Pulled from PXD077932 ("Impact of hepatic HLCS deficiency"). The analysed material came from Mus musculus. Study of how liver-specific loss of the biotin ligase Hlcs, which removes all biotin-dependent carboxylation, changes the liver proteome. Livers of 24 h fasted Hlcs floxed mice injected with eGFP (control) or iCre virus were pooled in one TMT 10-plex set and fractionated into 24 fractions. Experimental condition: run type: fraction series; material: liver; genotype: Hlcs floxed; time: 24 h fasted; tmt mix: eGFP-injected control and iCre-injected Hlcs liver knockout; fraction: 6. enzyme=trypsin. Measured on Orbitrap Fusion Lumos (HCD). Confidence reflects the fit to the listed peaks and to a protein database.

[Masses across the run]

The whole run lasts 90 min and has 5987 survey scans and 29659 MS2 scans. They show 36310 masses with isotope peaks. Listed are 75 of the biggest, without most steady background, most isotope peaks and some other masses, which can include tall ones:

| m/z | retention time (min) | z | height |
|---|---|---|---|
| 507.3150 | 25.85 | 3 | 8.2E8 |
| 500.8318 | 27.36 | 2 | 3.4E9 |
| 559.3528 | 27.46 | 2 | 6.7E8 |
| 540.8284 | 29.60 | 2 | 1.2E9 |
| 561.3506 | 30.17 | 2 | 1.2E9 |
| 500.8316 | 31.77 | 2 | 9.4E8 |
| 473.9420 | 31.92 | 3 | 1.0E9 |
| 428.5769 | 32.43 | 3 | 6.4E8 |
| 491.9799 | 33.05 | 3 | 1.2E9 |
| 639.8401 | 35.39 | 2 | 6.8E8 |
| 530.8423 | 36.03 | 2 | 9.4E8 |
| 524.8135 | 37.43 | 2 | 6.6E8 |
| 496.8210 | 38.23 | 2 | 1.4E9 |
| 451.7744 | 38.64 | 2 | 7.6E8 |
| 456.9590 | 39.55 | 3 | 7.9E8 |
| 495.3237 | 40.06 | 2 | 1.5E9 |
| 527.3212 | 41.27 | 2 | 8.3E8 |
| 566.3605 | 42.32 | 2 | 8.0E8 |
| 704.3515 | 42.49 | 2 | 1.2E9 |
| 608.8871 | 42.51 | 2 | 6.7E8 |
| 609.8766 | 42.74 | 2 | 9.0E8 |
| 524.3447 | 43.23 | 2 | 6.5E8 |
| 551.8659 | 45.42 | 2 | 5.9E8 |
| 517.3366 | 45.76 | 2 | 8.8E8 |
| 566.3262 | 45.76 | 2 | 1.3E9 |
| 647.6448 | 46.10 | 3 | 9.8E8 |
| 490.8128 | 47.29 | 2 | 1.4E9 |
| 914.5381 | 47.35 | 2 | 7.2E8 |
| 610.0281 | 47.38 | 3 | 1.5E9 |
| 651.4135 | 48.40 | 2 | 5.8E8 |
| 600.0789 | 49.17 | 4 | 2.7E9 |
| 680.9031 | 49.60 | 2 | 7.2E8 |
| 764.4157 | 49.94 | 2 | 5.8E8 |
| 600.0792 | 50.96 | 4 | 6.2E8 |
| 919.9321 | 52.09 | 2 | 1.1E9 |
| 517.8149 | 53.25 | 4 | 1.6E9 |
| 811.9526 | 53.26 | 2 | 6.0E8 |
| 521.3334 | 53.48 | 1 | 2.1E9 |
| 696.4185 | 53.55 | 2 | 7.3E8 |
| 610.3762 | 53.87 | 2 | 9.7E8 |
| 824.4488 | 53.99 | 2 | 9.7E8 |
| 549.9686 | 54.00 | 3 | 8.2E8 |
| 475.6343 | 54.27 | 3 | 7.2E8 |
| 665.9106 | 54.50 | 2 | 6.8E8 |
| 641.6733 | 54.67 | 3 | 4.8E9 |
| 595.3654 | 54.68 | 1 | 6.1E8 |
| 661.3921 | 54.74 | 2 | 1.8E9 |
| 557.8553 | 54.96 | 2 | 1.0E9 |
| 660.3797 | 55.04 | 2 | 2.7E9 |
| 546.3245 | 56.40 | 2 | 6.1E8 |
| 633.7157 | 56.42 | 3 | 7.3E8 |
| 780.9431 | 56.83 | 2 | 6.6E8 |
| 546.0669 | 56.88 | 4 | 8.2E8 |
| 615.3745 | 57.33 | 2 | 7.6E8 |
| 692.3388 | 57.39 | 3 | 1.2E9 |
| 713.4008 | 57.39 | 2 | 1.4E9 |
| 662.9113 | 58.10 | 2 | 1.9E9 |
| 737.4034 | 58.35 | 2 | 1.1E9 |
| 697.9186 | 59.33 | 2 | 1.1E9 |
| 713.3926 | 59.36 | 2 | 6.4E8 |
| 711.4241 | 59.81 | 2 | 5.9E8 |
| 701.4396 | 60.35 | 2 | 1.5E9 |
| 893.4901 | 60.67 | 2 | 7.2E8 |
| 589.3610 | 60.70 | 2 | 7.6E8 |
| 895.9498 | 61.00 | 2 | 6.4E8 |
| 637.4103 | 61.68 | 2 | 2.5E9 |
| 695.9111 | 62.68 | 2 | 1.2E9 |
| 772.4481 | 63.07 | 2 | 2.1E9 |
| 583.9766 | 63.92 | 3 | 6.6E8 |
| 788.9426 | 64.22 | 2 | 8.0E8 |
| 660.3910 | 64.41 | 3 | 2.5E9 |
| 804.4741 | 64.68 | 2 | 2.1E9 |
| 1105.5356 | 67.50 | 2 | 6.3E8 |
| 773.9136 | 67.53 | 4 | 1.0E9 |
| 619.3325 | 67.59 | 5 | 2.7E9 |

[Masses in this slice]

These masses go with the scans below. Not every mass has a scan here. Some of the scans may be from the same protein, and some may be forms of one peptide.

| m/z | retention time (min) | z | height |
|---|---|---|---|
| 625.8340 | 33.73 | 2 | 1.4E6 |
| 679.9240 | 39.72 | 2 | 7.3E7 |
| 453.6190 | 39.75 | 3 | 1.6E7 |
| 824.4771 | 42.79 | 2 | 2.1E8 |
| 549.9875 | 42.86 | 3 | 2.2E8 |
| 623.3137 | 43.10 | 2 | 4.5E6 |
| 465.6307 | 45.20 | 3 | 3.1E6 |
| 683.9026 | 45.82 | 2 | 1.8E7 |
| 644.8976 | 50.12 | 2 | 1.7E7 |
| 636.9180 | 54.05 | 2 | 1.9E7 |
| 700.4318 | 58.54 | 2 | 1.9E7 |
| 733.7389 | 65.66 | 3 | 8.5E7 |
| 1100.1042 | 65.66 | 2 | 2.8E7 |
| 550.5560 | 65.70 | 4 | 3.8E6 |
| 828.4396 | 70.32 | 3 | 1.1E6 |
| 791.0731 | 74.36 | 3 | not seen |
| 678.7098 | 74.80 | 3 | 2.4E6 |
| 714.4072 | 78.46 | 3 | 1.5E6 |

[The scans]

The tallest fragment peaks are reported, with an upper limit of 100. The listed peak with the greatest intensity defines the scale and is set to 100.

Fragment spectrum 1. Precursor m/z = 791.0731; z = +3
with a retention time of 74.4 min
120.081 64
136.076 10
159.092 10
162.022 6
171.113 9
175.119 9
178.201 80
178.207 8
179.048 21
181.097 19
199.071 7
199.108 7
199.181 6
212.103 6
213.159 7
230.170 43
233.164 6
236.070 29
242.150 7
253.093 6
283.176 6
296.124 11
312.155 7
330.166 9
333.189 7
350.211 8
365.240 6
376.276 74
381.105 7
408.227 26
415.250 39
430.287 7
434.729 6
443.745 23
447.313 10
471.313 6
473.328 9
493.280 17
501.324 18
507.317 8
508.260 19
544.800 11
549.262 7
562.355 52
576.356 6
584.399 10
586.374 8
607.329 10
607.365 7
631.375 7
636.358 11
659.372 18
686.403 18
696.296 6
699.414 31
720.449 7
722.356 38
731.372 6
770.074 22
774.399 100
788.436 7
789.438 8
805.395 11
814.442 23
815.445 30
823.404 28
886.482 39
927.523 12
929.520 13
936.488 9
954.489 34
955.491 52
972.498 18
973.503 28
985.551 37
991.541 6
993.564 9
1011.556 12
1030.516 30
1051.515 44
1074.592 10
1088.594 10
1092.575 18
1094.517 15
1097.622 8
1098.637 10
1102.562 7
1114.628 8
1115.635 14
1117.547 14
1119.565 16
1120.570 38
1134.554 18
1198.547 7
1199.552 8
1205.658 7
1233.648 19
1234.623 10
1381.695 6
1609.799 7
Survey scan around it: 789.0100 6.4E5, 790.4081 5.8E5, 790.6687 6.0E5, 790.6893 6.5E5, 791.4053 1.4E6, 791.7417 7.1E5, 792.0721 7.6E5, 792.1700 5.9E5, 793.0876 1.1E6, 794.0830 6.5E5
Hits:
* [TMT6plex]-YDVDTLDM[Oxidation]VFLDHWK[TMT6plex] | 0.99
Matched peaks:
| m/z | ion |
|---|---|
| 376.276 | y1+ |
| 562.355 | y2+ |
| 699.414 | y3+ |
| 350.211 | y3++ |
| 814.442 | y4+ |
| 927.523 | y5+ |
| 1074.592 | y6+ |
| 508.260 | b2+ |
| 607.329 | b3+ |
| 722.356 | b4+ |
| 823.404 | b5+ |
| 936.488 | b6+ |
| 1051.515 | b7+ |
| 1198.547 | b8+ |
| 805.395 | b5-H2O+ |
| 1134.554 | b8-CH4SO+ |
| 365.240 | a1+ |
| 312.155 | internal DTL-H2O |
| 330.166 | internal DTL |
| 120.081 | imm. F |
| 136.076 | imm. Y |
| 159.092 | imm. W |
| 230.170 | intact tag |
| 1199.552 | b8+ M+1 |

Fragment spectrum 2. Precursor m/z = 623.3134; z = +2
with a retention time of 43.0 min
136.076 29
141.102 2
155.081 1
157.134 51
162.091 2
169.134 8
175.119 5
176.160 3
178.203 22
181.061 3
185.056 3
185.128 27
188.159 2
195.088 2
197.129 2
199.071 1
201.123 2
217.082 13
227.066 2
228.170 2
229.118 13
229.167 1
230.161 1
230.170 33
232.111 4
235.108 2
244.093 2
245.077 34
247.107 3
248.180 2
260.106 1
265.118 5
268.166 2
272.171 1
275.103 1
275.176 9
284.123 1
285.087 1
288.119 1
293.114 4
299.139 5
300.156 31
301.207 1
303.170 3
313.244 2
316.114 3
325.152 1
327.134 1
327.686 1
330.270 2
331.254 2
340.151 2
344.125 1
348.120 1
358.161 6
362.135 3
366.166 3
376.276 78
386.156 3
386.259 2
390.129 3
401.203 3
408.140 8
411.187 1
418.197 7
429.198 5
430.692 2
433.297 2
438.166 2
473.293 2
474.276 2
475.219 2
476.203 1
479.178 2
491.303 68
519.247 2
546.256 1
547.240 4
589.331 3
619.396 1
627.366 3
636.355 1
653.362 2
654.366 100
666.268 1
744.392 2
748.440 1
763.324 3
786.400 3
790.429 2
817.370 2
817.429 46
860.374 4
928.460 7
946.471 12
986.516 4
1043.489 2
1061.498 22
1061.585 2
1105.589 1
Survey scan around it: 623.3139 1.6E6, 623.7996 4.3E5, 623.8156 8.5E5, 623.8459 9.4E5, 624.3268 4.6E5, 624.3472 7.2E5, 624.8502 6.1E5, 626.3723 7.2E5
Hits:
* ALDEYYDK[TMT6plex] | 0.99
Matched peaks:
| m/z | ion |
|---|---|
| 376.276 | y1+ |
| 491.303 | y2+ |
| 654.366 | y3+ |
| 817.429 | y4+ |
| 946.471 | y5+ |
| 1061.498 | y6+ |
| 185.128 | b2+ |
| 300.156 | b3+ |
| 429.198 | b4+ |
| 473.293 | y2-H2O+ |
| 474.276 | y2-NH3+ |
| 636.355 | y3-H2O+ |
| 928.460 | y5-H2O+ |
| 1043.489 | y6-H2O+ |
| 411.187 | b4-H2O+ |
| 157.134 | a2+ |
| 401.203 | a4+ |
| 201.123 | internal LD-CO |
| 217.082 | internal DE-CO |
| 227.066 | internal DE-H2O |
| 229.118 | internal LD |
| 245.077 | internal DE |
| 265.118 | internal EY-CO |
| 275.103 | internal EY-H2O |
| 293.114 | internal EY |
| 299.139 | internal YY-CO |
| 327.134 | internal YY |
| 340.151 | internal LDE-H2O |
| 358.161 | internal LDE |
| 390.129 | internal DEY-H2O |
| 408.140 | internal DEY |
| 136.076 | imm. Y |
| 230.170 | intact tag |

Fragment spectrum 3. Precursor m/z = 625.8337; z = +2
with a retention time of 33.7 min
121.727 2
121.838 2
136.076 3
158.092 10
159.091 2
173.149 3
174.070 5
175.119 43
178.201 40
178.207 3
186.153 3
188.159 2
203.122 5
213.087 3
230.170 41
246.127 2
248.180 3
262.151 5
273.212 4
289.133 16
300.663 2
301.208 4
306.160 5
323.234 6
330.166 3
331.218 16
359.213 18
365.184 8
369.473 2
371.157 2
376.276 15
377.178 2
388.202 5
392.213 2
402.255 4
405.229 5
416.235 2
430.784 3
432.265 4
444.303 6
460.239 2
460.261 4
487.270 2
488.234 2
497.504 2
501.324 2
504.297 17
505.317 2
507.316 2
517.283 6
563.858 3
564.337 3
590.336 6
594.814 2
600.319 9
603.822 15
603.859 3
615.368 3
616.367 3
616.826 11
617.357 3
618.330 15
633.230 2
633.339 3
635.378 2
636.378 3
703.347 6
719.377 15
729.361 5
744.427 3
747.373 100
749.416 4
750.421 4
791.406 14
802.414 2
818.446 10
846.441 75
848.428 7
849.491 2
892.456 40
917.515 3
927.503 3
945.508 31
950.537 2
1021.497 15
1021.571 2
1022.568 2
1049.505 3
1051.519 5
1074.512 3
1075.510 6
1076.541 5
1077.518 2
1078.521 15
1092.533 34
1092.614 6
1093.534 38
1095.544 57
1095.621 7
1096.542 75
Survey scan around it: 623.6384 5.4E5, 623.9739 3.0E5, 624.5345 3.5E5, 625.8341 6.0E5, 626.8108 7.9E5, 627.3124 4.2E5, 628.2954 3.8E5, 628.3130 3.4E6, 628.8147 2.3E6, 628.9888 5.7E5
Hits:
* [TMT6plex]-ETGTEVVMR | 0.99
Matched peaks:
| m/z | ion |
|---|---|
| 175.119 | y1+ |
| 306.160 | y2+ |
| 405.229 | y3+ |
| 504.297 | y4+ |
| 633.339 | y5+ |
| 791.406 | y7+ |
| 892.456 | y8+ |
| 359.213 | b1+ |
| 460.261 | b2+ |
| 517.283 | b3+ |
| 618.330 | b4+ |
| 747.373 | b5+ |
| 846.441 | b6+ |
| 945.508 | b7+ |
| 1076.541 | b8+ |
| 158.092 | y1-NH3+ |
| 289.133 | y2-NH3+ |
| 388.202 | y3-NH3+ |
| 487.270 | y4-NH3+ |
| 600.319 | b4-H2O+ |
| 729.361 | b5-H2O+ |
| 927.503 | b7-H2O+ |
| 331.218 | a1+ |
| 432.265 | a2+ |
| 590.336 | a4+ |
| 719.377 | a5+ |
| 818.446 | a6+ |
| 917.515 | a7+ |
| 616.826 | precursor-H2O++ |
| 330.166 | internal TEV |
| 230.170 | intact tag |

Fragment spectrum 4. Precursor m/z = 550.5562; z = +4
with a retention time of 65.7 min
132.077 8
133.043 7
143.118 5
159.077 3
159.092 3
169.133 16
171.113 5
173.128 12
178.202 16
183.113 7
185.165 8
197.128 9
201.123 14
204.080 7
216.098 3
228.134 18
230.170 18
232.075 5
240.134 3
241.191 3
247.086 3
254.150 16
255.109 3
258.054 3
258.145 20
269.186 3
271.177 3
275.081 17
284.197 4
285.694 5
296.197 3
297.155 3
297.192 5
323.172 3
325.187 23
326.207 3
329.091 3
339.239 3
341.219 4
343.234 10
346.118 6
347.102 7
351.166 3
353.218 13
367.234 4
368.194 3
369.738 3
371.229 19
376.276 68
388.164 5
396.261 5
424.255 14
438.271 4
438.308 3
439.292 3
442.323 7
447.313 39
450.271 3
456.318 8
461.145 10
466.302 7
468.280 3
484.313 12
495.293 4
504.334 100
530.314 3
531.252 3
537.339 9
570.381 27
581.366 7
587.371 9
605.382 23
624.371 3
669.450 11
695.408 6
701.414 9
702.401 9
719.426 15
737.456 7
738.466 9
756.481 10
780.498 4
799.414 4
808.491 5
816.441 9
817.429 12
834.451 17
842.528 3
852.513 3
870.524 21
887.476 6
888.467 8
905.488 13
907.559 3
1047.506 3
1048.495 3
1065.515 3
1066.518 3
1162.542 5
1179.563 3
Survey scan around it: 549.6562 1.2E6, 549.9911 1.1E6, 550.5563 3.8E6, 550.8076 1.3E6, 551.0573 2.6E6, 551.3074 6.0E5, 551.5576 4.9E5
Hits:
* ISLGLPVGAVINC[Carbamidomethyl]ADNTGAK[TMT6plex] | 0.99
Matched peaks:
| m/z | ion |
|---|---|
| 376.276 | y1+ |
| 447.313 | y2+ |
| 504.334 | y3+ |
| 605.382 | y4+ |
| 719.426 | y5+ |
| 834.451 | y6+ |
| 905.488 | y7+ |
| 1065.515 | y8+ |
| 1179.563 | y9+ |
| 201.123 | b2+ |
| 371.229 | b4+ |
| 484.313 | b5+ |
| 581.366 | b6+ |
| 737.456 | b8+ |
| 808.491 | b9+ |
| 907.559 | b10+ |
| 587.371 | y4-H2O+ |
| 701.414 | y5-H2O+ |
| 702.401 | y5-NH3+ |
| 816.441 | y6-H2O+ |
| 817.429 | y6-NH3+ |
| 887.476 | y7-H2O+ |
| 888.467 | y7-NH3+ |
| 1047.506 | y8-H2O+ |
| 1048.495 | y8-NH3+ |
| 1162.542 | y9-NH3+ |
| 183.113 | b2-H2O+ |
| 296.197 | b3-H2O+ |
| 353.218 | b4-H2O+ |
| 466.302 | b5-H2O+ |
| 173.128 | a2+ |
| 343.234 | a4+ |
| 456.318 | a5+ |
| 780.498 | a9+ |
| 143.118 | internal LG-CO |
| 159.077 | internal TG |
| 169.133 | internal PV-CO |
| 171.113 | internal LG |
| 197.128 | internal PV |
| 204.080 | internal C[Carbamidomethyl]A-CO |
| 216.098 | internal NT |
| 228.134 | internal IN |
| 232.075 | internal C[Carbamidomethyl]A |
| 240.134 | internal SLG-H2O |
| 247.086 | internal NC[Carbamidomethyl]-CO |
| 254.150 | internal PVG |
| 258.145 | internal SLG |
| 275.081 | internal NC[Carbamidomethyl] |
| 284.197 | internal LGL |
| 325.187 | internal PVGA |
| 341.219 | internal GAVI |
| 346.118 | internal NC[Carbamidomethyl]A |
| 347.102 | internal C[Carbamidomethyl]AD |
| 367.234 | internal GLPV |
| 388.164 | internal INC[Carbamidomethyl] |
| 424.255 | internal PVGAV |
| 461.145 | internal NC[Carbamidomethyl]AD |
| 537.339 | internal PVGAVI |
| 133.043 | imm. C(cam) |
| 230.170 | intact tag |
| 1066.518 | y8+ M+1 |

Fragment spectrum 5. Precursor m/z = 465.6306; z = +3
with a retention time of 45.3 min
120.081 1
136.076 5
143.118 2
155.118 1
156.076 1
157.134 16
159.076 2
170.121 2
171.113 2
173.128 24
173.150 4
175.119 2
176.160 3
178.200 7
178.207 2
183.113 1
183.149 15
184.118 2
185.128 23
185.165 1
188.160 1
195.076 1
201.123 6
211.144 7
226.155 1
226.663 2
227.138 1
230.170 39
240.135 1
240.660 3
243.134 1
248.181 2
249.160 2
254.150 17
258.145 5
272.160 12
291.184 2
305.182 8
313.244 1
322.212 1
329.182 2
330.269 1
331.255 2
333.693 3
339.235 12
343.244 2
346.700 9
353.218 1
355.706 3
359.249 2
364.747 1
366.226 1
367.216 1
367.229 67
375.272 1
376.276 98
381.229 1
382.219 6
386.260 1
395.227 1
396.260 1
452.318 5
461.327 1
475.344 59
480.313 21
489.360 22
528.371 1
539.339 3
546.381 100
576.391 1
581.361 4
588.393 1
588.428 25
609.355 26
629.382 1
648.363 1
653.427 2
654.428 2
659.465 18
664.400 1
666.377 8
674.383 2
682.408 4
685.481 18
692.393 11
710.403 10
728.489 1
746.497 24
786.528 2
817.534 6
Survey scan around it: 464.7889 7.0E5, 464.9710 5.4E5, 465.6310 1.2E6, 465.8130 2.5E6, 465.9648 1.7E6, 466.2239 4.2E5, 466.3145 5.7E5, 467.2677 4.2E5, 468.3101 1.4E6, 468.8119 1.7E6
Hits:
* [TMT6plex]-HIETPLVK[TMT6plex] | 0.99
Matched peaks:
| m/z | ion |
|---|---|
| 376.276 | y1+ |
| 475.344 | y2+ |
| 588.428 | y3+ |
| 685.481 | y4+ |
| 343.244 | y4++ |
| 786.528 | y5+ |
| 367.229 | b1+ |
| 184.118 | b1++ |
| 480.313 | b2+ |
| 240.660 | b2++ |
| 609.355 | b3+ |
| 305.182 | b3++ |
| 710.403 | b4+ |
| 355.706 | b4++ |
| 359.249 | y1-NH3+ |
| 692.393 | b4-H2O+ |
| 346.700 | b4-H2O++ |
| 395.227 | b5-H2O++ |
| 339.235 | a1+ |
| 452.318 | a2+ |
| 581.361 | a3+ |
| 682.408 | a4+ |
| 183.149 | internal PL-CO |
| 211.144 | internal PL |
| 243.134 | internal IE |
| 230.170 | intact tag |

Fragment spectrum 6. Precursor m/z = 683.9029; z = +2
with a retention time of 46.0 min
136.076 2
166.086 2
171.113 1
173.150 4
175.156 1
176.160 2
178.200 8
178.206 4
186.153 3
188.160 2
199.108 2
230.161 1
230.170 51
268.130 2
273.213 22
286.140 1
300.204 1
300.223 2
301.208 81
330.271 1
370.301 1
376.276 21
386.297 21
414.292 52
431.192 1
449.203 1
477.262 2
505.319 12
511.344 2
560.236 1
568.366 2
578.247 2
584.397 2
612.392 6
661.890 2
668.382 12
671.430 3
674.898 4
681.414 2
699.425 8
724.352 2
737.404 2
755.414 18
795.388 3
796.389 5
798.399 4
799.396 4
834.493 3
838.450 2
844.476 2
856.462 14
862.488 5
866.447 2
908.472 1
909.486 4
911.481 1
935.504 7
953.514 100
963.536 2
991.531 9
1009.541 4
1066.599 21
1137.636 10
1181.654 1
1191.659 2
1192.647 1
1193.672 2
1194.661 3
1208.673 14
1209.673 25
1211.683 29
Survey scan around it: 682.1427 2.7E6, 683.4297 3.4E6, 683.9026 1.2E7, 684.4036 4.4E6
Hits:
* [TMT6plex]-ALPTSYEK[TMT6plex] | 0.99
Matched peaks:
| m/z | ion |
|---|---|
| 376.276 | y1+ |
| 505.319 | y2+ |
| 668.382 | y3+ |
| 755.414 | y4+ |
| 856.462 | y5+ |
| 953.514 | y6+ |
| 477.262 | y6++ |
| 1066.599 | y7+ |
| 301.208 | b1+ |
| 414.292 | b2+ |
| 511.344 | b3+ |
| 612.392 | b4+ |
| 699.425 | b5+ |
| 862.488 | b6+ |
| 991.531 | b7+ |
| 737.404 | y4-H2O+ |
| 838.450 | y5-H2O+ |
| 935.504 | y6-H2O+ |
| 681.414 | b5-H2O+ |
| 844.476 | b6-H2O+ |
| 273.213 | a1+ |
| 386.297 | a2+ |
| 584.397 | a4+ |
| 671.430 | a5+ |
| 834.493 | a6+ |
| 963.536 | a7+ |
| 674.898 | precursor-H2O++ |
| 171.113 | internal PT-CO |
| 199.108 | internal PT |
| 268.130 | internal PTS-H2O |
| 286.140 | internal PTS |
| 449.203 | internal PTSY |
| 578.247 | internal PTSYE |
| 136.076 | imm. Y |
| 230.170 | intact tag |

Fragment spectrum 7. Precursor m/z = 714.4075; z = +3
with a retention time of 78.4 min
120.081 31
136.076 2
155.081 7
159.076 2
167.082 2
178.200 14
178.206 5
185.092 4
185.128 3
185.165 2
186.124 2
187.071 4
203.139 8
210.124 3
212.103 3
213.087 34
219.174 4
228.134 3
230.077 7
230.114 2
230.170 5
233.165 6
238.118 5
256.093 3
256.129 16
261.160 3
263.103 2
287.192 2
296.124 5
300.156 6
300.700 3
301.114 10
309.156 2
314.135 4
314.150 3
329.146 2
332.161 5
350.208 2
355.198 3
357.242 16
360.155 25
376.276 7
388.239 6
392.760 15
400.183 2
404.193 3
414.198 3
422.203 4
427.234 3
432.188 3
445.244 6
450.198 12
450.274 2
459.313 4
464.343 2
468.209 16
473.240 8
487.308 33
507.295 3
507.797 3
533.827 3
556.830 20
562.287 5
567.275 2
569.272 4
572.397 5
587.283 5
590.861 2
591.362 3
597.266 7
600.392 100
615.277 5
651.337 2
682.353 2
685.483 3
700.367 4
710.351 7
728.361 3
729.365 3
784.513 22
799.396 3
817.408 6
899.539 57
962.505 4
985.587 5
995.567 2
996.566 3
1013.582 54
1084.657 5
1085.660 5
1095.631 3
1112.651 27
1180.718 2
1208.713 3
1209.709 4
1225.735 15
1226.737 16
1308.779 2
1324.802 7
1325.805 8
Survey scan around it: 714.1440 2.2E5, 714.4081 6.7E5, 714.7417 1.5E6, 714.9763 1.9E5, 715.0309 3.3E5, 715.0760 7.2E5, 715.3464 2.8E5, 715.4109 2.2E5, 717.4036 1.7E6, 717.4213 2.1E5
Hits:
* [TMT6plex]-GTVLLADNVIVPGTPDFLA | 0.99
Matched peaks:
| m/z | ion |
|---|---|
| 203.139 | y2+ |
| 350.208 | y3+ |
| 562.287 | y5+ |
| 817.408 | y8+ |
| 287.192 | b1+ |
| 388.239 | b2+ |
| 487.308 | b3+ |
| 600.392 | b4+ |
| 784.513 | b6+ |
| 899.539 | b7+ |
| 1013.582 | b8+ |
| 1112.651 | b9+ |
| 1225.735 | b10+ |
| 1324.802 | b11+ |
| 185.128 | y2-H2O+ |
| 799.396 | y8-H2O+ |
| 995.567 | b8-H2O+ |
| 1095.631 | b9-NH3+ |
| 1208.713 | b10-NH3+ |
| 459.313 | a3+ |
| 572.397 | a4+ |
| 985.587 | a8+ |
| 1084.657 | a9+ |
| 155.081 | internal PG |
| 159.076 | internal GT |
| 185.092 | internal PD-CO |
| 187.071 | internal AD |
| 213.087 | internal PD |
| 230.077 | internal DN |
| 233.165 | internal FL-CO |
| 238.118 | internal PGT-H2O |
| 256.129 | internal PGT |
| 261.160 | internal FL |
| 263.103 | internal DF |
| 296.124 | internal TPD-H2O |
| 300.156 | internal LAD |
| 301.114 | internal ADN |
| 314.135 | internal TPD |
| 329.146 | internal DNV |
| 355.198 | internal VPGT |
| 360.155 | internal PDF |
| 400.183 | internal ADNV |
| 414.198 | internal LADN |
| 468.209 | internal PGTPD |
| 473.240 | internal PDFL |
| 615.277 | internal PGTPDF |
| 120.081 | imm. F |
| 230.170 | intact tag |
| 1085.660 | a9+ M+1 |
| 1209.709 | b10-NH3+ M+1 |
| 1226.737 | b10+ M+1 |
| 1325.805 | b11+ M+1 |

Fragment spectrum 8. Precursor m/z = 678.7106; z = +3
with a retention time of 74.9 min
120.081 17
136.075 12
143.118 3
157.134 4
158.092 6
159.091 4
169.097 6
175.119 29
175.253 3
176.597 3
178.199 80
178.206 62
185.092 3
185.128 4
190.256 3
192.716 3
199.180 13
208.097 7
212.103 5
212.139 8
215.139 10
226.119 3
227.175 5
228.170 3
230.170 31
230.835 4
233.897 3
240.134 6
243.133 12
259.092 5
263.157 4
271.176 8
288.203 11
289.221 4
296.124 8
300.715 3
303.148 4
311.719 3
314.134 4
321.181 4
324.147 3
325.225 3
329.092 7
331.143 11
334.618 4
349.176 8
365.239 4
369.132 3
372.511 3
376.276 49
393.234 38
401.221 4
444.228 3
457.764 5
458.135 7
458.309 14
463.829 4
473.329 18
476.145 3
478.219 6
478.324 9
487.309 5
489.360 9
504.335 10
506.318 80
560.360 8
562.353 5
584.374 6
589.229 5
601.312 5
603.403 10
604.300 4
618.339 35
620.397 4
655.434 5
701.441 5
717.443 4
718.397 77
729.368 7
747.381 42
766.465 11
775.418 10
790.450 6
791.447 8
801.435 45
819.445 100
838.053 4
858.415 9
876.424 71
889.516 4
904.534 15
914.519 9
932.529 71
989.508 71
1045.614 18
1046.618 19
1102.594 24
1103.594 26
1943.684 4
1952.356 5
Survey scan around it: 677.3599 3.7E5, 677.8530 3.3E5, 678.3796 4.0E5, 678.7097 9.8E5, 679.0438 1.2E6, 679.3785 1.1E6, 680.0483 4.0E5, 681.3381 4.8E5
Hits:
* [TMT6plex]-YLPDTLLLEEC[Carbamidomethyl]GLLR | 0.99
Matched peaks:
| m/z | ion |
|---|---|
| 175.119 | y1+ |
| 288.203 | y2+ |
| 458.309 | y4+ |
| 618.339 | y5+ |
| 747.381 | y6+ |
| 876.424 | y7+ |
| 989.508 | y8+ |
| 1102.594 | y9+ |
| 393.234 | b1+ |
| 506.318 | b2+ |
| 718.397 | b4+ |
| 819.445 | b5+ |
| 932.529 | b6+ |
| 1045.614 | b7+ |
| 158.092 | y1-NH3+ |
| 271.176 | y2-NH3+ |
| 601.312 | y5-NH3+ |
| 729.368 | y6-H2O+ |
| 858.415 | y7-H2O+ |
| 801.435 | b5-H2O+ |
| 914.519 | b6-H2O+ |
| 365.239 | a1+ |
| 478.324 | a2+ |
| 791.447 | a5+ |
| 904.534 | a6+ |
| 199.180 | internal LL-CO |
| 215.139 | internal TL |
| 227.175 | internal LL |
| 243.133 | internal LE |
| 259.092 | internal EE |
| 296.124 | internal PDT-H2O |
| 314.134 | internal PDT |
| 331.143 | internal C[Carbamidomethyl]GL |
| 444.228 | internal C[Carbamidomethyl]GLL |
| 476.145 | internal EEC[Carbamidomethyl]G |
| 136.075 | imm. Y |
| 230.170 | intact tag |
| 1046.618 | b7+ M+1 |
| 1103.594 | y9+ M+1 |

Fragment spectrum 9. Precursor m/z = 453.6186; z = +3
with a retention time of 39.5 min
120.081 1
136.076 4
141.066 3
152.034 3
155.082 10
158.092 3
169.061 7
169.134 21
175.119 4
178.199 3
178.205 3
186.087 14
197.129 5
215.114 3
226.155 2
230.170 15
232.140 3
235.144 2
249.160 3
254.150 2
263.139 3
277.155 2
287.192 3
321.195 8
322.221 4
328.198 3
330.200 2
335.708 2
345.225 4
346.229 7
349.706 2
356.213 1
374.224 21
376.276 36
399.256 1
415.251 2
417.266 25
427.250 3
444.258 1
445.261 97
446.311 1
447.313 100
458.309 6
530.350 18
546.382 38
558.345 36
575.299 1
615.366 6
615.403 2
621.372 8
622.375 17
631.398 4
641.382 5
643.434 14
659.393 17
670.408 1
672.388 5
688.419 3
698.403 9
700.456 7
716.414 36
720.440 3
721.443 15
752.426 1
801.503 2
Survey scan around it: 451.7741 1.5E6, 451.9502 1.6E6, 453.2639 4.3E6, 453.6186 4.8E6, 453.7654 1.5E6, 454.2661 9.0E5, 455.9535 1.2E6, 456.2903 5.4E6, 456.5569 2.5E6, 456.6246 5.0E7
Hits:
* [TMT6plex]-GSAITGPVAK[TMT6plex] | 0.99
Matched peaks:
| m/z | ion |
|---|---|
| 376.276 | y1+ |
| 447.313 | y2+ |
| 546.382 | y3+ |
| 643.434 | y4+ |
| 322.221 | y4++ |
| 700.456 | y5+ |
| 801.503 | y6+ |
| 287.192 | b1+ |
| 374.224 | b2+ |
| 445.261 | b3+ |
| 558.345 | b4+ |
| 659.393 | b5+ |
| 716.414 | b6+ |
| 356.213 | b2-H2O+ |
| 427.250 | b3-H2O+ |
| 641.382 | b5-H2O+ |
| 698.403 | b6-H2O+ |
| 346.229 | a2+ |
| 417.266 | a3+ |
| 530.350 | a4+ |
| 631.398 | a5+ |
| 688.419 | a6+ |
| 155.082 | internal GP |
| 169.134 | internal PV-CO |
| 197.129 | internal PV |
| 254.150 | internal GPV |
| 230.170 | intact tag |

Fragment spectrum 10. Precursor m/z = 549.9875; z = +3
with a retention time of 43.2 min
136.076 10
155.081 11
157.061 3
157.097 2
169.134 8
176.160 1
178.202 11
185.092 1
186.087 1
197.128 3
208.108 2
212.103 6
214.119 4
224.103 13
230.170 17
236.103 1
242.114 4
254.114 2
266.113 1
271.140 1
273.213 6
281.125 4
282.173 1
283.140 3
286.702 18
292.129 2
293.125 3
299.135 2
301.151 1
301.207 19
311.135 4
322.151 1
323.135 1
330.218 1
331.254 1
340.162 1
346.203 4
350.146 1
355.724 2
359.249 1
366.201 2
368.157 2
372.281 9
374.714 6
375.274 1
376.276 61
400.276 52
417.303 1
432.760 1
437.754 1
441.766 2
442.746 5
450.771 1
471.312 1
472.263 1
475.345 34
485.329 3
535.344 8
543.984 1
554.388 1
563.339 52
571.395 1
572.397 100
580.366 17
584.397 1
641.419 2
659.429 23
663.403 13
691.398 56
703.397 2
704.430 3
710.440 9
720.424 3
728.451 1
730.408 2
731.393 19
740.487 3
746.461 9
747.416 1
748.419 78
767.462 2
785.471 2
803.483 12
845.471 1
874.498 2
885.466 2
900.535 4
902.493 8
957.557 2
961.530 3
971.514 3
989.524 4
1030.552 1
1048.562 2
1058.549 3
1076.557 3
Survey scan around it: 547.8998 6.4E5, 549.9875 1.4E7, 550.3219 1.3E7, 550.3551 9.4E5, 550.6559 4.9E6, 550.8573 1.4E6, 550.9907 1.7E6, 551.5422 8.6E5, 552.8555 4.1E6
Hits:
* [TMT6plex]-AVYQGPGSSPVK[TMT6plex] | 0.99
Matched peaks:
| m/z | ion |
|---|---|
| 376.276 | y1+ |
| 475.345 | y2+ |
| 572.397 | y3+ |
| 286.702 | y3++ |
| 659.429 | y4+ |
| 330.218 | y4++ |
| 746.461 | y5+ |
| 803.483 | y6+ |
| 900.535 | y7+ |
| 450.771 | y7++ |
| 957.557 | y8+ |
| 301.207 | b1+ |
| 400.276 | b2+ |
| 563.339 | b3+ |
| 691.398 | b4+ |
| 748.419 | b5+ |
| 845.471 | b6+ |
| 902.493 | b7+ |
| 989.524 | b8+ |
| 1076.557 | b9+ |
| 359.249 | y1-NH3+ |
| 554.388 | y3-H2O+ |
| 641.419 | y4-H2O+ |
| 728.451 | y5-H2O+ |
| 785.471 | y6-H2O+ |
| 441.766 | y7-H2O++ |
| 730.408 | b5-H2O+ |
| 731.393 | b5-NH3+ |
| 885.466 | b7-NH3+ |
| 971.514 | b8-H2O+ |
| 1058.549 | b9-H2O+ |
| 273.213 | a1+ |
| 372.281 | a2+ |
| 535.344 | a3+ |
| 663.403 | a4+ |
| 720.424 | a5+ |
| 874.498 | a7+ |
| 961.530 | a8+ |
| 1048.562 | a9+ |
| 543.984 | precursor-H2O+++ |
| 155.081 | internal GP |
| 157.097 | internal SP-CO |
| 169.134 | internal PV-CO |
| 185.092 | internal SP |
| 186.087 | internal QG |
| 197.128 | internal PV |
| 212.103 | internal GPG |
| 224.103 | internal PGS-H2O |
| 242.114 | internal PGS |
| 283.140 | internal QGP |
| 292.129 | internal YQ |
| 299.135 | internal GPGS |
| 340.162 | internal QGPG |
| 136.076 | imm. Y |
| 230.170 | intact tag |

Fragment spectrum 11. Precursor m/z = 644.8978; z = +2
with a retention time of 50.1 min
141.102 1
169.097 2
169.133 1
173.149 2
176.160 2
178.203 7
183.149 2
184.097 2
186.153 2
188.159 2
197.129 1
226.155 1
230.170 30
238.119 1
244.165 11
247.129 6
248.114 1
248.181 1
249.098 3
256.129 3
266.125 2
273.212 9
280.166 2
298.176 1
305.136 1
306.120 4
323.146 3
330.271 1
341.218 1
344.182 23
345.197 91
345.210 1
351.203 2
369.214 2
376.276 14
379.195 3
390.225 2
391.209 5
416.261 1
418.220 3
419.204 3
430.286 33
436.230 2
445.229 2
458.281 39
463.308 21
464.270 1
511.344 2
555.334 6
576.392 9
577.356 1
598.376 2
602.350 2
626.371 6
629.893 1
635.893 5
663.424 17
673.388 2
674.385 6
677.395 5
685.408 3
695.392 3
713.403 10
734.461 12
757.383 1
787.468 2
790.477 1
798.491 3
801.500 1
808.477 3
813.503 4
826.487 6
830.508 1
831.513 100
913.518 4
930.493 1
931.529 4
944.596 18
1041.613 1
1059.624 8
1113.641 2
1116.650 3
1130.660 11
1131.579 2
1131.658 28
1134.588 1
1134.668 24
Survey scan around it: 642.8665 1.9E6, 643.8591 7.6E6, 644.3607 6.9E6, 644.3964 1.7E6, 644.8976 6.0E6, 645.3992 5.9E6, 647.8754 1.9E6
Hits:
* [TMT6plex]-DIPASLSK[TMT6plex] | 0.99
Matched peaks:
| m/z | ion |
|---|---|
| 376.276 | y1+ |
| 463.308 | y2+ |
| 576.392 | y3+ |
| 663.424 | y4+ |
| 734.461 | y5+ |
| 831.513 | y6+ |
| 416.261 | y6++ |
| 944.596 | y7+ |
| 345.197 | b1+ |
| 458.281 | b2+ |
| 555.334 | b3+ |
| 626.371 | b4+ |
| 713.403 | b5+ |
| 826.487 | b6+ |
| 913.518 | b7+ |
| 813.503 | y6-H2O+ |
| 695.392 | b5-H2O+ |
| 808.477 | b6-H2O+ |
| 430.286 | a2+ |
| 598.376 | a4+ |
| 685.408 | a5+ |
| 798.491 | a6+ |
| 635.893 | precursor-H2O++ |
| 141.102 | internal PA-CO |
| 169.097 | internal PA |
| 238.119 | internal PAS-H2O |
| 256.129 | internal PAS |
| 369.214 | internal IPAS |
| 230.170 | intact tag |

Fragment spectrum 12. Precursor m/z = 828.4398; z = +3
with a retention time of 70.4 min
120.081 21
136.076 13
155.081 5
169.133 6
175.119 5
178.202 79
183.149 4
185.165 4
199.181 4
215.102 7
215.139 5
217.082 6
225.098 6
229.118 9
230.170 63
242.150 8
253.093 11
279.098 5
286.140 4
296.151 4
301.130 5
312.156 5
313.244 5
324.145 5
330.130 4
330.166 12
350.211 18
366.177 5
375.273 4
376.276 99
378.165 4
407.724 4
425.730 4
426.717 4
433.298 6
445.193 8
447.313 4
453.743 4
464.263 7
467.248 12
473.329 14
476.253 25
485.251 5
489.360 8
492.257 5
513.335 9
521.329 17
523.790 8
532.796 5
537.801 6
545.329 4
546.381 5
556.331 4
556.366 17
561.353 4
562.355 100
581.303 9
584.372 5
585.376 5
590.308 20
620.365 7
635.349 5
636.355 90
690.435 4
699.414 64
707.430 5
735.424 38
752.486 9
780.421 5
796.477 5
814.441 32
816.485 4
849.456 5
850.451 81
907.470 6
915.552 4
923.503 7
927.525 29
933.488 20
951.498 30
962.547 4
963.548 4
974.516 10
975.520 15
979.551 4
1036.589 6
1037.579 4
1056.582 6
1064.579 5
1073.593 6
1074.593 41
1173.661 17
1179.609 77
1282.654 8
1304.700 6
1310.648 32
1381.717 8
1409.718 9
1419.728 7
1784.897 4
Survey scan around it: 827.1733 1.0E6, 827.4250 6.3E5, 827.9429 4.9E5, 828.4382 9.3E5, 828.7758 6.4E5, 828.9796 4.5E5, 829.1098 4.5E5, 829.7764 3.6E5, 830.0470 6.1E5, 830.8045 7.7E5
Relative to scan 1, the neutral mass is about 112.10 Da heavier. Shared peaks include scan 1's y1+, y2+, y3+, y3++, y4+, y5+ and y6+. Moved by the same mass: scan 1's b8+ to 1310.648 (b9+ here).
Hits:
* K[TMT6plex]YDVDTLDMVFLDHWK[TMT6plex] | 0.95
Matched peaks:
| m/z | ion |
|---|---|
| 376.276 | y1+ |
| 562.355 | y2+ |
| 699.414 | y3+ |
| 350.211 | y3++ |
| 814.441 | y4+ |
| 407.724 | y4++ |
| 927.525 | y5+ |
| 464.263 | y5++ |
| 1074.593 | y6+ |
| 537.801 | y6++ |
| 1173.661 | y7+ |
| 1304.700 | y8+ |
| 1419.728 | y9+ |
| 521.329 | b2+ |
| 636.355 | b3+ |
| 735.424 | b4+ |
| 850.451 | b5+ |
| 425.730 | b5++ |
| 951.498 | b6+ |
| 476.253 | b6++ |
| 1064.579 | b7+ |
| 532.796 | b7++ |
| 1179.609 | b8+ |
| 590.308 | b8++ |
| 1310.648 | b9+ |
| 1409.718 | b10+ |
| 1784.897 | b13+ |
| 545.329 | y2-NH3+ |
| 1056.582 | y6-H2O+ |
| 933.488 | b6-H2O+ |
| 467.248 | b6-H2O++ |
| 523.790 | b7-H2O++ |
| 581.303 | b8-H2O++ |
| 707.430 | a4+ |
| 923.503 | a6+ |
| 1036.589 | a7+ |
| 1282.654 | a9+ |
| 1381.717 | a10+ |
| 215.102 | internal DV |
| 215.139 | internal TL |
| 217.082 | internal DT |
| 225.098 | internal DH-CO |
| 229.118 | internal LD |
| 253.093 | internal DH |
| 279.098 | internal YD |
| 296.151 | internal HW-CO |
| 312.156 | internal DTL-H2O |
| 324.145 | internal HW |
| 330.130 | internal DVD |
| 330.166 | internal DTL |
| 366.177 | internal LDH |
| 378.165 | internal YDV |
| 445.193 | internal DTLD |
| 120.081 | imm. F |
| 136.076 | imm. Y |
| 230.170 | intact tag |

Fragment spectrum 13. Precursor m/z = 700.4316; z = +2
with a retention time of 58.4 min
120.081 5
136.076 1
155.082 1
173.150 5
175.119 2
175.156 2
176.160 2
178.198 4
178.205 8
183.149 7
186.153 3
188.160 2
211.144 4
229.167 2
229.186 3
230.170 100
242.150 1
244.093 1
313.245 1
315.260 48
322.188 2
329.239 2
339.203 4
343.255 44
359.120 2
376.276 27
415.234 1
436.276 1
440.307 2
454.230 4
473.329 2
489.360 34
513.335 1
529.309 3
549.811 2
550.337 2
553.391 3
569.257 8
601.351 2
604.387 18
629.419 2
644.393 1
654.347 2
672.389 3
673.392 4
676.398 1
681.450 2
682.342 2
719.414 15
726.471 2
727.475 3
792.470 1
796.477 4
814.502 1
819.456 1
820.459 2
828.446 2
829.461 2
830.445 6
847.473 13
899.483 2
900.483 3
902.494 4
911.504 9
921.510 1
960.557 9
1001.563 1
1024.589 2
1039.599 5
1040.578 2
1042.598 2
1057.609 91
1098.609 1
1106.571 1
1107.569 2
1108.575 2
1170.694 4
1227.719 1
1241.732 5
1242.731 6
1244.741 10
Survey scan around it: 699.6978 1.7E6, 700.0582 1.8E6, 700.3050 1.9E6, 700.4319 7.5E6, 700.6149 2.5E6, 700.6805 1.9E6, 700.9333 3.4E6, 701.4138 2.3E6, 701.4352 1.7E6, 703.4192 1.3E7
Hits:
* [TMT6plex]-IPLQDDLK[TMT6plex] | 0.99
Matched peaks:
| m/z | ion |
|---|---|
| 376.276 | y1+ |
| 489.360 | y2+ |
| 604.387 | y3+ |
| 719.414 | y4+ |
| 847.473 | y5+ |
| 960.557 | y6+ |
| 1057.609 | y7+ |
| 529.309 | y7++ |
| 343.255 | b1+ |
| 440.307 | b2+ |
| 553.391 | b3+ |
| 681.450 | b4+ |
| 796.477 | b5+ |
| 911.504 | b6+ |
| 1024.589 | b7+ |
| 829.461 | y5-H2O+ |
| 830.445 | y5-NH3+ |
| 415.234 | y5-H2O++ |
| 1039.599 | y7-H2O+ |
| 1040.578 | y7-NH3+ |
| 315.260 | a1+ |
| 183.149 | internal PL-CO |
| 211.144 | internal PL |
| 242.150 | internal LQ |
| 244.093 | internal QD |
| 339.203 | internal PLQ |
| 359.120 | internal QDD |
| 454.230 | internal PLQD |
| 569.257 | internal PLQDD |
| 682.342 | internal PLQDDL |
| 230.170 | intact tag |
Probably mixed in: [TMT6plex]-VTNGAFTGEISPGM[Oxidation]IK[TMT6plex] (3+), giving b4+ 601.351, b5+ 672.389, b6+ 819.456, b9+ 1106.571

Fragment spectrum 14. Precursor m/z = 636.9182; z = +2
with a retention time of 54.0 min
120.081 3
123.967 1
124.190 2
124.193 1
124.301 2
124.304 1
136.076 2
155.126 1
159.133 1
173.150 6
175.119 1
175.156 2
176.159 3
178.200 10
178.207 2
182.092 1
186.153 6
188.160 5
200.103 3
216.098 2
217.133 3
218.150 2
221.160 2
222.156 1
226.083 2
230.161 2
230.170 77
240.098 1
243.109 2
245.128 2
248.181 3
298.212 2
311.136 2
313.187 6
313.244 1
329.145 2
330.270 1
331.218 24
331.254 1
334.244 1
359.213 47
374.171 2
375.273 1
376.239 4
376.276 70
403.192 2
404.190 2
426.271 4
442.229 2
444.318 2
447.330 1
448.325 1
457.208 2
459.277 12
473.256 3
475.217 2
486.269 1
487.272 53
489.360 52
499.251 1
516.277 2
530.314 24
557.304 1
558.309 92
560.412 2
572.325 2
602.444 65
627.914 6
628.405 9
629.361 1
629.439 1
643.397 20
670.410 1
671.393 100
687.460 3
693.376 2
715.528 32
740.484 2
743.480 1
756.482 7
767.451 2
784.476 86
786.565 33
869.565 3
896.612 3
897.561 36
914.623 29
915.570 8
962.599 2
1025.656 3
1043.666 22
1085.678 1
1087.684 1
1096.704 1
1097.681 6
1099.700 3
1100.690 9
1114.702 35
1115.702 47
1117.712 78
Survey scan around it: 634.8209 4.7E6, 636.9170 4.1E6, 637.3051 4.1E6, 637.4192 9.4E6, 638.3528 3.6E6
Hits:
* [TMT6plex]-EQAILLK[TMT6plex] | 0.95
Matched peaks:
| m/z | ion |
|---|---|
| 376.276 | y1+ |
| 489.360 | y2+ |
| 602.444 | y3+ |
| 715.528 | y4+ |
| 786.565 | y5+ |
| 914.623 | y6+ |
| 359.213 | b1+ |
| 487.272 | b2+ |
| 558.309 | b3+ |
| 671.393 | b4+ |
| 784.476 | b5+ |
| 897.561 | b6+ |
| 767.451 | b5-NH3+ |
| 331.218 | a1+ |
| 459.277 | a2+ |
| 530.314 | a3+ |
| 643.397 | a4+ |
| 756.482 | a5+ |
| 869.565 | a6+ |
| 627.914 | precursor-H2O++ |
| 628.405 | precursor-NH3++ |
| 200.103 | internal QA |
| 298.212 | internal AIL |
| 313.187 | internal QAI |
| 426.271 | internal QAIL |
| 230.170 | intact tag |

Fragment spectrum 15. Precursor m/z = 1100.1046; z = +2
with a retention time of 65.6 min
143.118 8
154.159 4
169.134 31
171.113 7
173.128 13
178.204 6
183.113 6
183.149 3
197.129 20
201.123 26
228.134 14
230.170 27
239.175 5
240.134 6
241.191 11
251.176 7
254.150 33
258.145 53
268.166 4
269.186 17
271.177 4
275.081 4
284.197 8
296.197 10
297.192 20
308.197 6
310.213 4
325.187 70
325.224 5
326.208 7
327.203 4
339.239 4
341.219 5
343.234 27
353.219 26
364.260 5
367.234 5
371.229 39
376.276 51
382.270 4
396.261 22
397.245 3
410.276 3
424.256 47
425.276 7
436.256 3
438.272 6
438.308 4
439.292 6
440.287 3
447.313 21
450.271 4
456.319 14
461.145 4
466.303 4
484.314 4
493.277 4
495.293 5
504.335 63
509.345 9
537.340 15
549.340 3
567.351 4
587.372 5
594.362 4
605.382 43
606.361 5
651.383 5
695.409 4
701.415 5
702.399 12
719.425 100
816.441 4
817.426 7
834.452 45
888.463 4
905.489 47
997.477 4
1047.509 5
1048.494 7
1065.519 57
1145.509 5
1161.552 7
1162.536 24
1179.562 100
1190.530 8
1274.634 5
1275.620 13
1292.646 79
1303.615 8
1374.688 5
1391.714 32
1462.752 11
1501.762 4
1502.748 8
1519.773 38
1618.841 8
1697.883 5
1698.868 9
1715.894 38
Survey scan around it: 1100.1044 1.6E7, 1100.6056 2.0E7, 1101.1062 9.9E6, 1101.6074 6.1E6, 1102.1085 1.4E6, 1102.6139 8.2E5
Same neutral mass as scan 4, in a different charge state and at about the same time. Recurring here: that scan's y2+, y3+, y4+, y5+, y6+, y7+, y8+ and y9+.
Hits:
* ISLGLPVGAVINC[Carbamidomethyl]ADNTGAK[TMT6plex] | 0.98
Matched peaks:
| m/z | ion |
|---|---|
| 376.276 | y1+ |
| 447.313 | y2+ |
| 504.335 | y3+ |
| 605.382 | y4+ |
| 719.425 | y5+ |
| 834.452 | y6+ |
| 905.489 | y7+ |
| 1065.519 | y8+ |
| 1179.562 | y9+ |
| 1292.646 | y10+ |
| 1391.714 | y11+ |
| 1462.752 | y12+ |
| 1519.773 | y13+ |
| 1618.841 | y14+ |
| 1715.894 | y15+ |
| 201.123 | b2+ |
| 371.229 | b4+ |
| 484.314 | b5+ |
| 587.372 | y4-H2O+ |
| 701.415 | y5-H2O+ |
| 702.399 | y5-NH3+ |
| 816.441 | y6-H2O+ |
| 817.426 | y6-NH3+ |
| 888.463 | y7-NH3+ |
| 1047.509 | y8-H2O+ |
| 1048.494 | y8-NH3+ |
| 1161.552 | y9-H2O+ |
| 1162.536 | y9-NH3+ |
| 1274.634 | y10-H2O+ |
| 1275.620 | y10-NH3+ |
| 1374.688 | y11-NH3+ |
| 1501.762 | y13-H2O+ |
| 1502.748 | y13-NH3+ |
| 1697.883 | y15-H2O+ |
| 1698.868 | y15-NH3+ |
| 183.113 | b2-H2O+ |
| 296.197 | b3-H2O+ |
| 353.219 | b4-H2O+ |
| 466.303 | b5-H2O+ |
| 173.128 | a2+ |
| 343.234 | a4+ |
| 456.319 | a5+ |
| 143.118 | internal LG-CO |
| 169.134 | internal PV-CO |
| 171.113 | internal LG |
| 197.129 | internal PV |
| 228.134 | internal IN |
| 240.134 | internal SLG-H2O |
| 254.150 | internal PVG |
| 258.145 | internal SLG |
| 268.166 | internal GLP |
| 275.081 | internal NC[Carbamidomethyl] |
| 284.197 | internal LGL |
| 310.213 | internal LPV |
| 325.187 | internal PVGA |
| 327.203 | internal VIN |
| 341.219 | internal GAVI |
| 367.234 | internal GLPV |
| 424.256 | internal PVGAV |
| 461.145 | internal NC[Carbamidomethyl]AD |
| 537.340 | internal PVGAVI |
| 230.170 | intact tag |

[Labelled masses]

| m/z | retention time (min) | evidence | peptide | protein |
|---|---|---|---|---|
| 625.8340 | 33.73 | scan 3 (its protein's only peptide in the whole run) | [TMT6plex]-ETGTEVVMR | Mtres1 (rests on one peptide) |
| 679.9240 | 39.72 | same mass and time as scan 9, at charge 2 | [TMT6plex]-GSAITGPVAK[TMT6plex] | Rpl23 |
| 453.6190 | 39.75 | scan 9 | [TMT6plex]-GSAITGPVAK[TMT6plex] | Rpl23 |
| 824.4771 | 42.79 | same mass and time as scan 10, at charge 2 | [TMT6plex]-AVYQGPGSSPVK[TMT6plex] | Comt |
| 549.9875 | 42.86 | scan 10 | [TMT6plex]-AVYQGPGSSPVK[TMT6plex] | Comt |
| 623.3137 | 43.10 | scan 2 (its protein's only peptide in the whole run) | ALDEYYDK[TMT6plex] | Atp6v1a (rests on one peptide) |
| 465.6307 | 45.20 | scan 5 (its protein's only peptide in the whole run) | [TMT6plex]-HIETPLVK[TMT6plex] | Lpin2 (rests on one peptide) |
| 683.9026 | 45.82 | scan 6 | [TMT6plex]-ALPTSYEK[TMT6plex] | C9 |
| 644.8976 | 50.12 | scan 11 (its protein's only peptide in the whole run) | [TMT6plex]-DIPASLSK[TMT6plex] | Cyp2c23 (rests on one peptide) |
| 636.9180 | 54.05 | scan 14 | [TMT6plex]-EQAILLK[TMT6plex] | C9 (or a close relative) |
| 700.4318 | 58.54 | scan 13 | [TMT6plex]-IPLQDDLK[TMT6plex] | C9 |
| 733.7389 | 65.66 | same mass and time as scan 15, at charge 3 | ISLGLPVGAVINC[Carbamidomethyl]ADNTGAK[TMT6plex] | Rpl23 |
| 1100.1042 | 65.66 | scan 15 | ISLGLPVGAVINC[Carbamidomethyl]ADNTGAK[TMT6plex] | Rpl23 |
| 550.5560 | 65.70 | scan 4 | ISLGLPVGAVINC[Carbamidomethyl]ADNTGAK[TMT6plex] | Rpl23 |
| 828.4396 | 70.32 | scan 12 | K[TMT6plex]YDVDTLDMVFLDHWK[TMT6plex] | Comt |
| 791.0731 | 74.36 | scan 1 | [TMT6plex]-YDVDTLDM[Oxidation]VFLDHWK[TMT6plex] | Comt |
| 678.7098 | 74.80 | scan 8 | [TMT6plex]-YLPDTLLLEEC[Carbamidomethyl]GLLR | Comt |
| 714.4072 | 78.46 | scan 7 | [TMT6plex]-GTVLLADNVIVPGTPDFLA | Comt |

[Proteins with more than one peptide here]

- Scans 1, 7, 8, 10 and 12: 5 peptides of Catechol O-methyltransferase (Comt, O88587). These scans cover residues 172-187, 190-204, 206-224 and 253-264 of its 265 residues.
- Scans 4, 9 and 15: 2 peptides of Large ribosomal subunit protein uL14 (Rpl23, P62830). These scans cover residues 16-35 and 114-123 of its 140 residues.
- Scans 6, 13 and 14: 3 peptides of Complement component C9 (C9, P06683). These scans cover residues 323-330, 387-394 and 437-443 of its 548 residues. 1 of the peptides could also come from a close relative.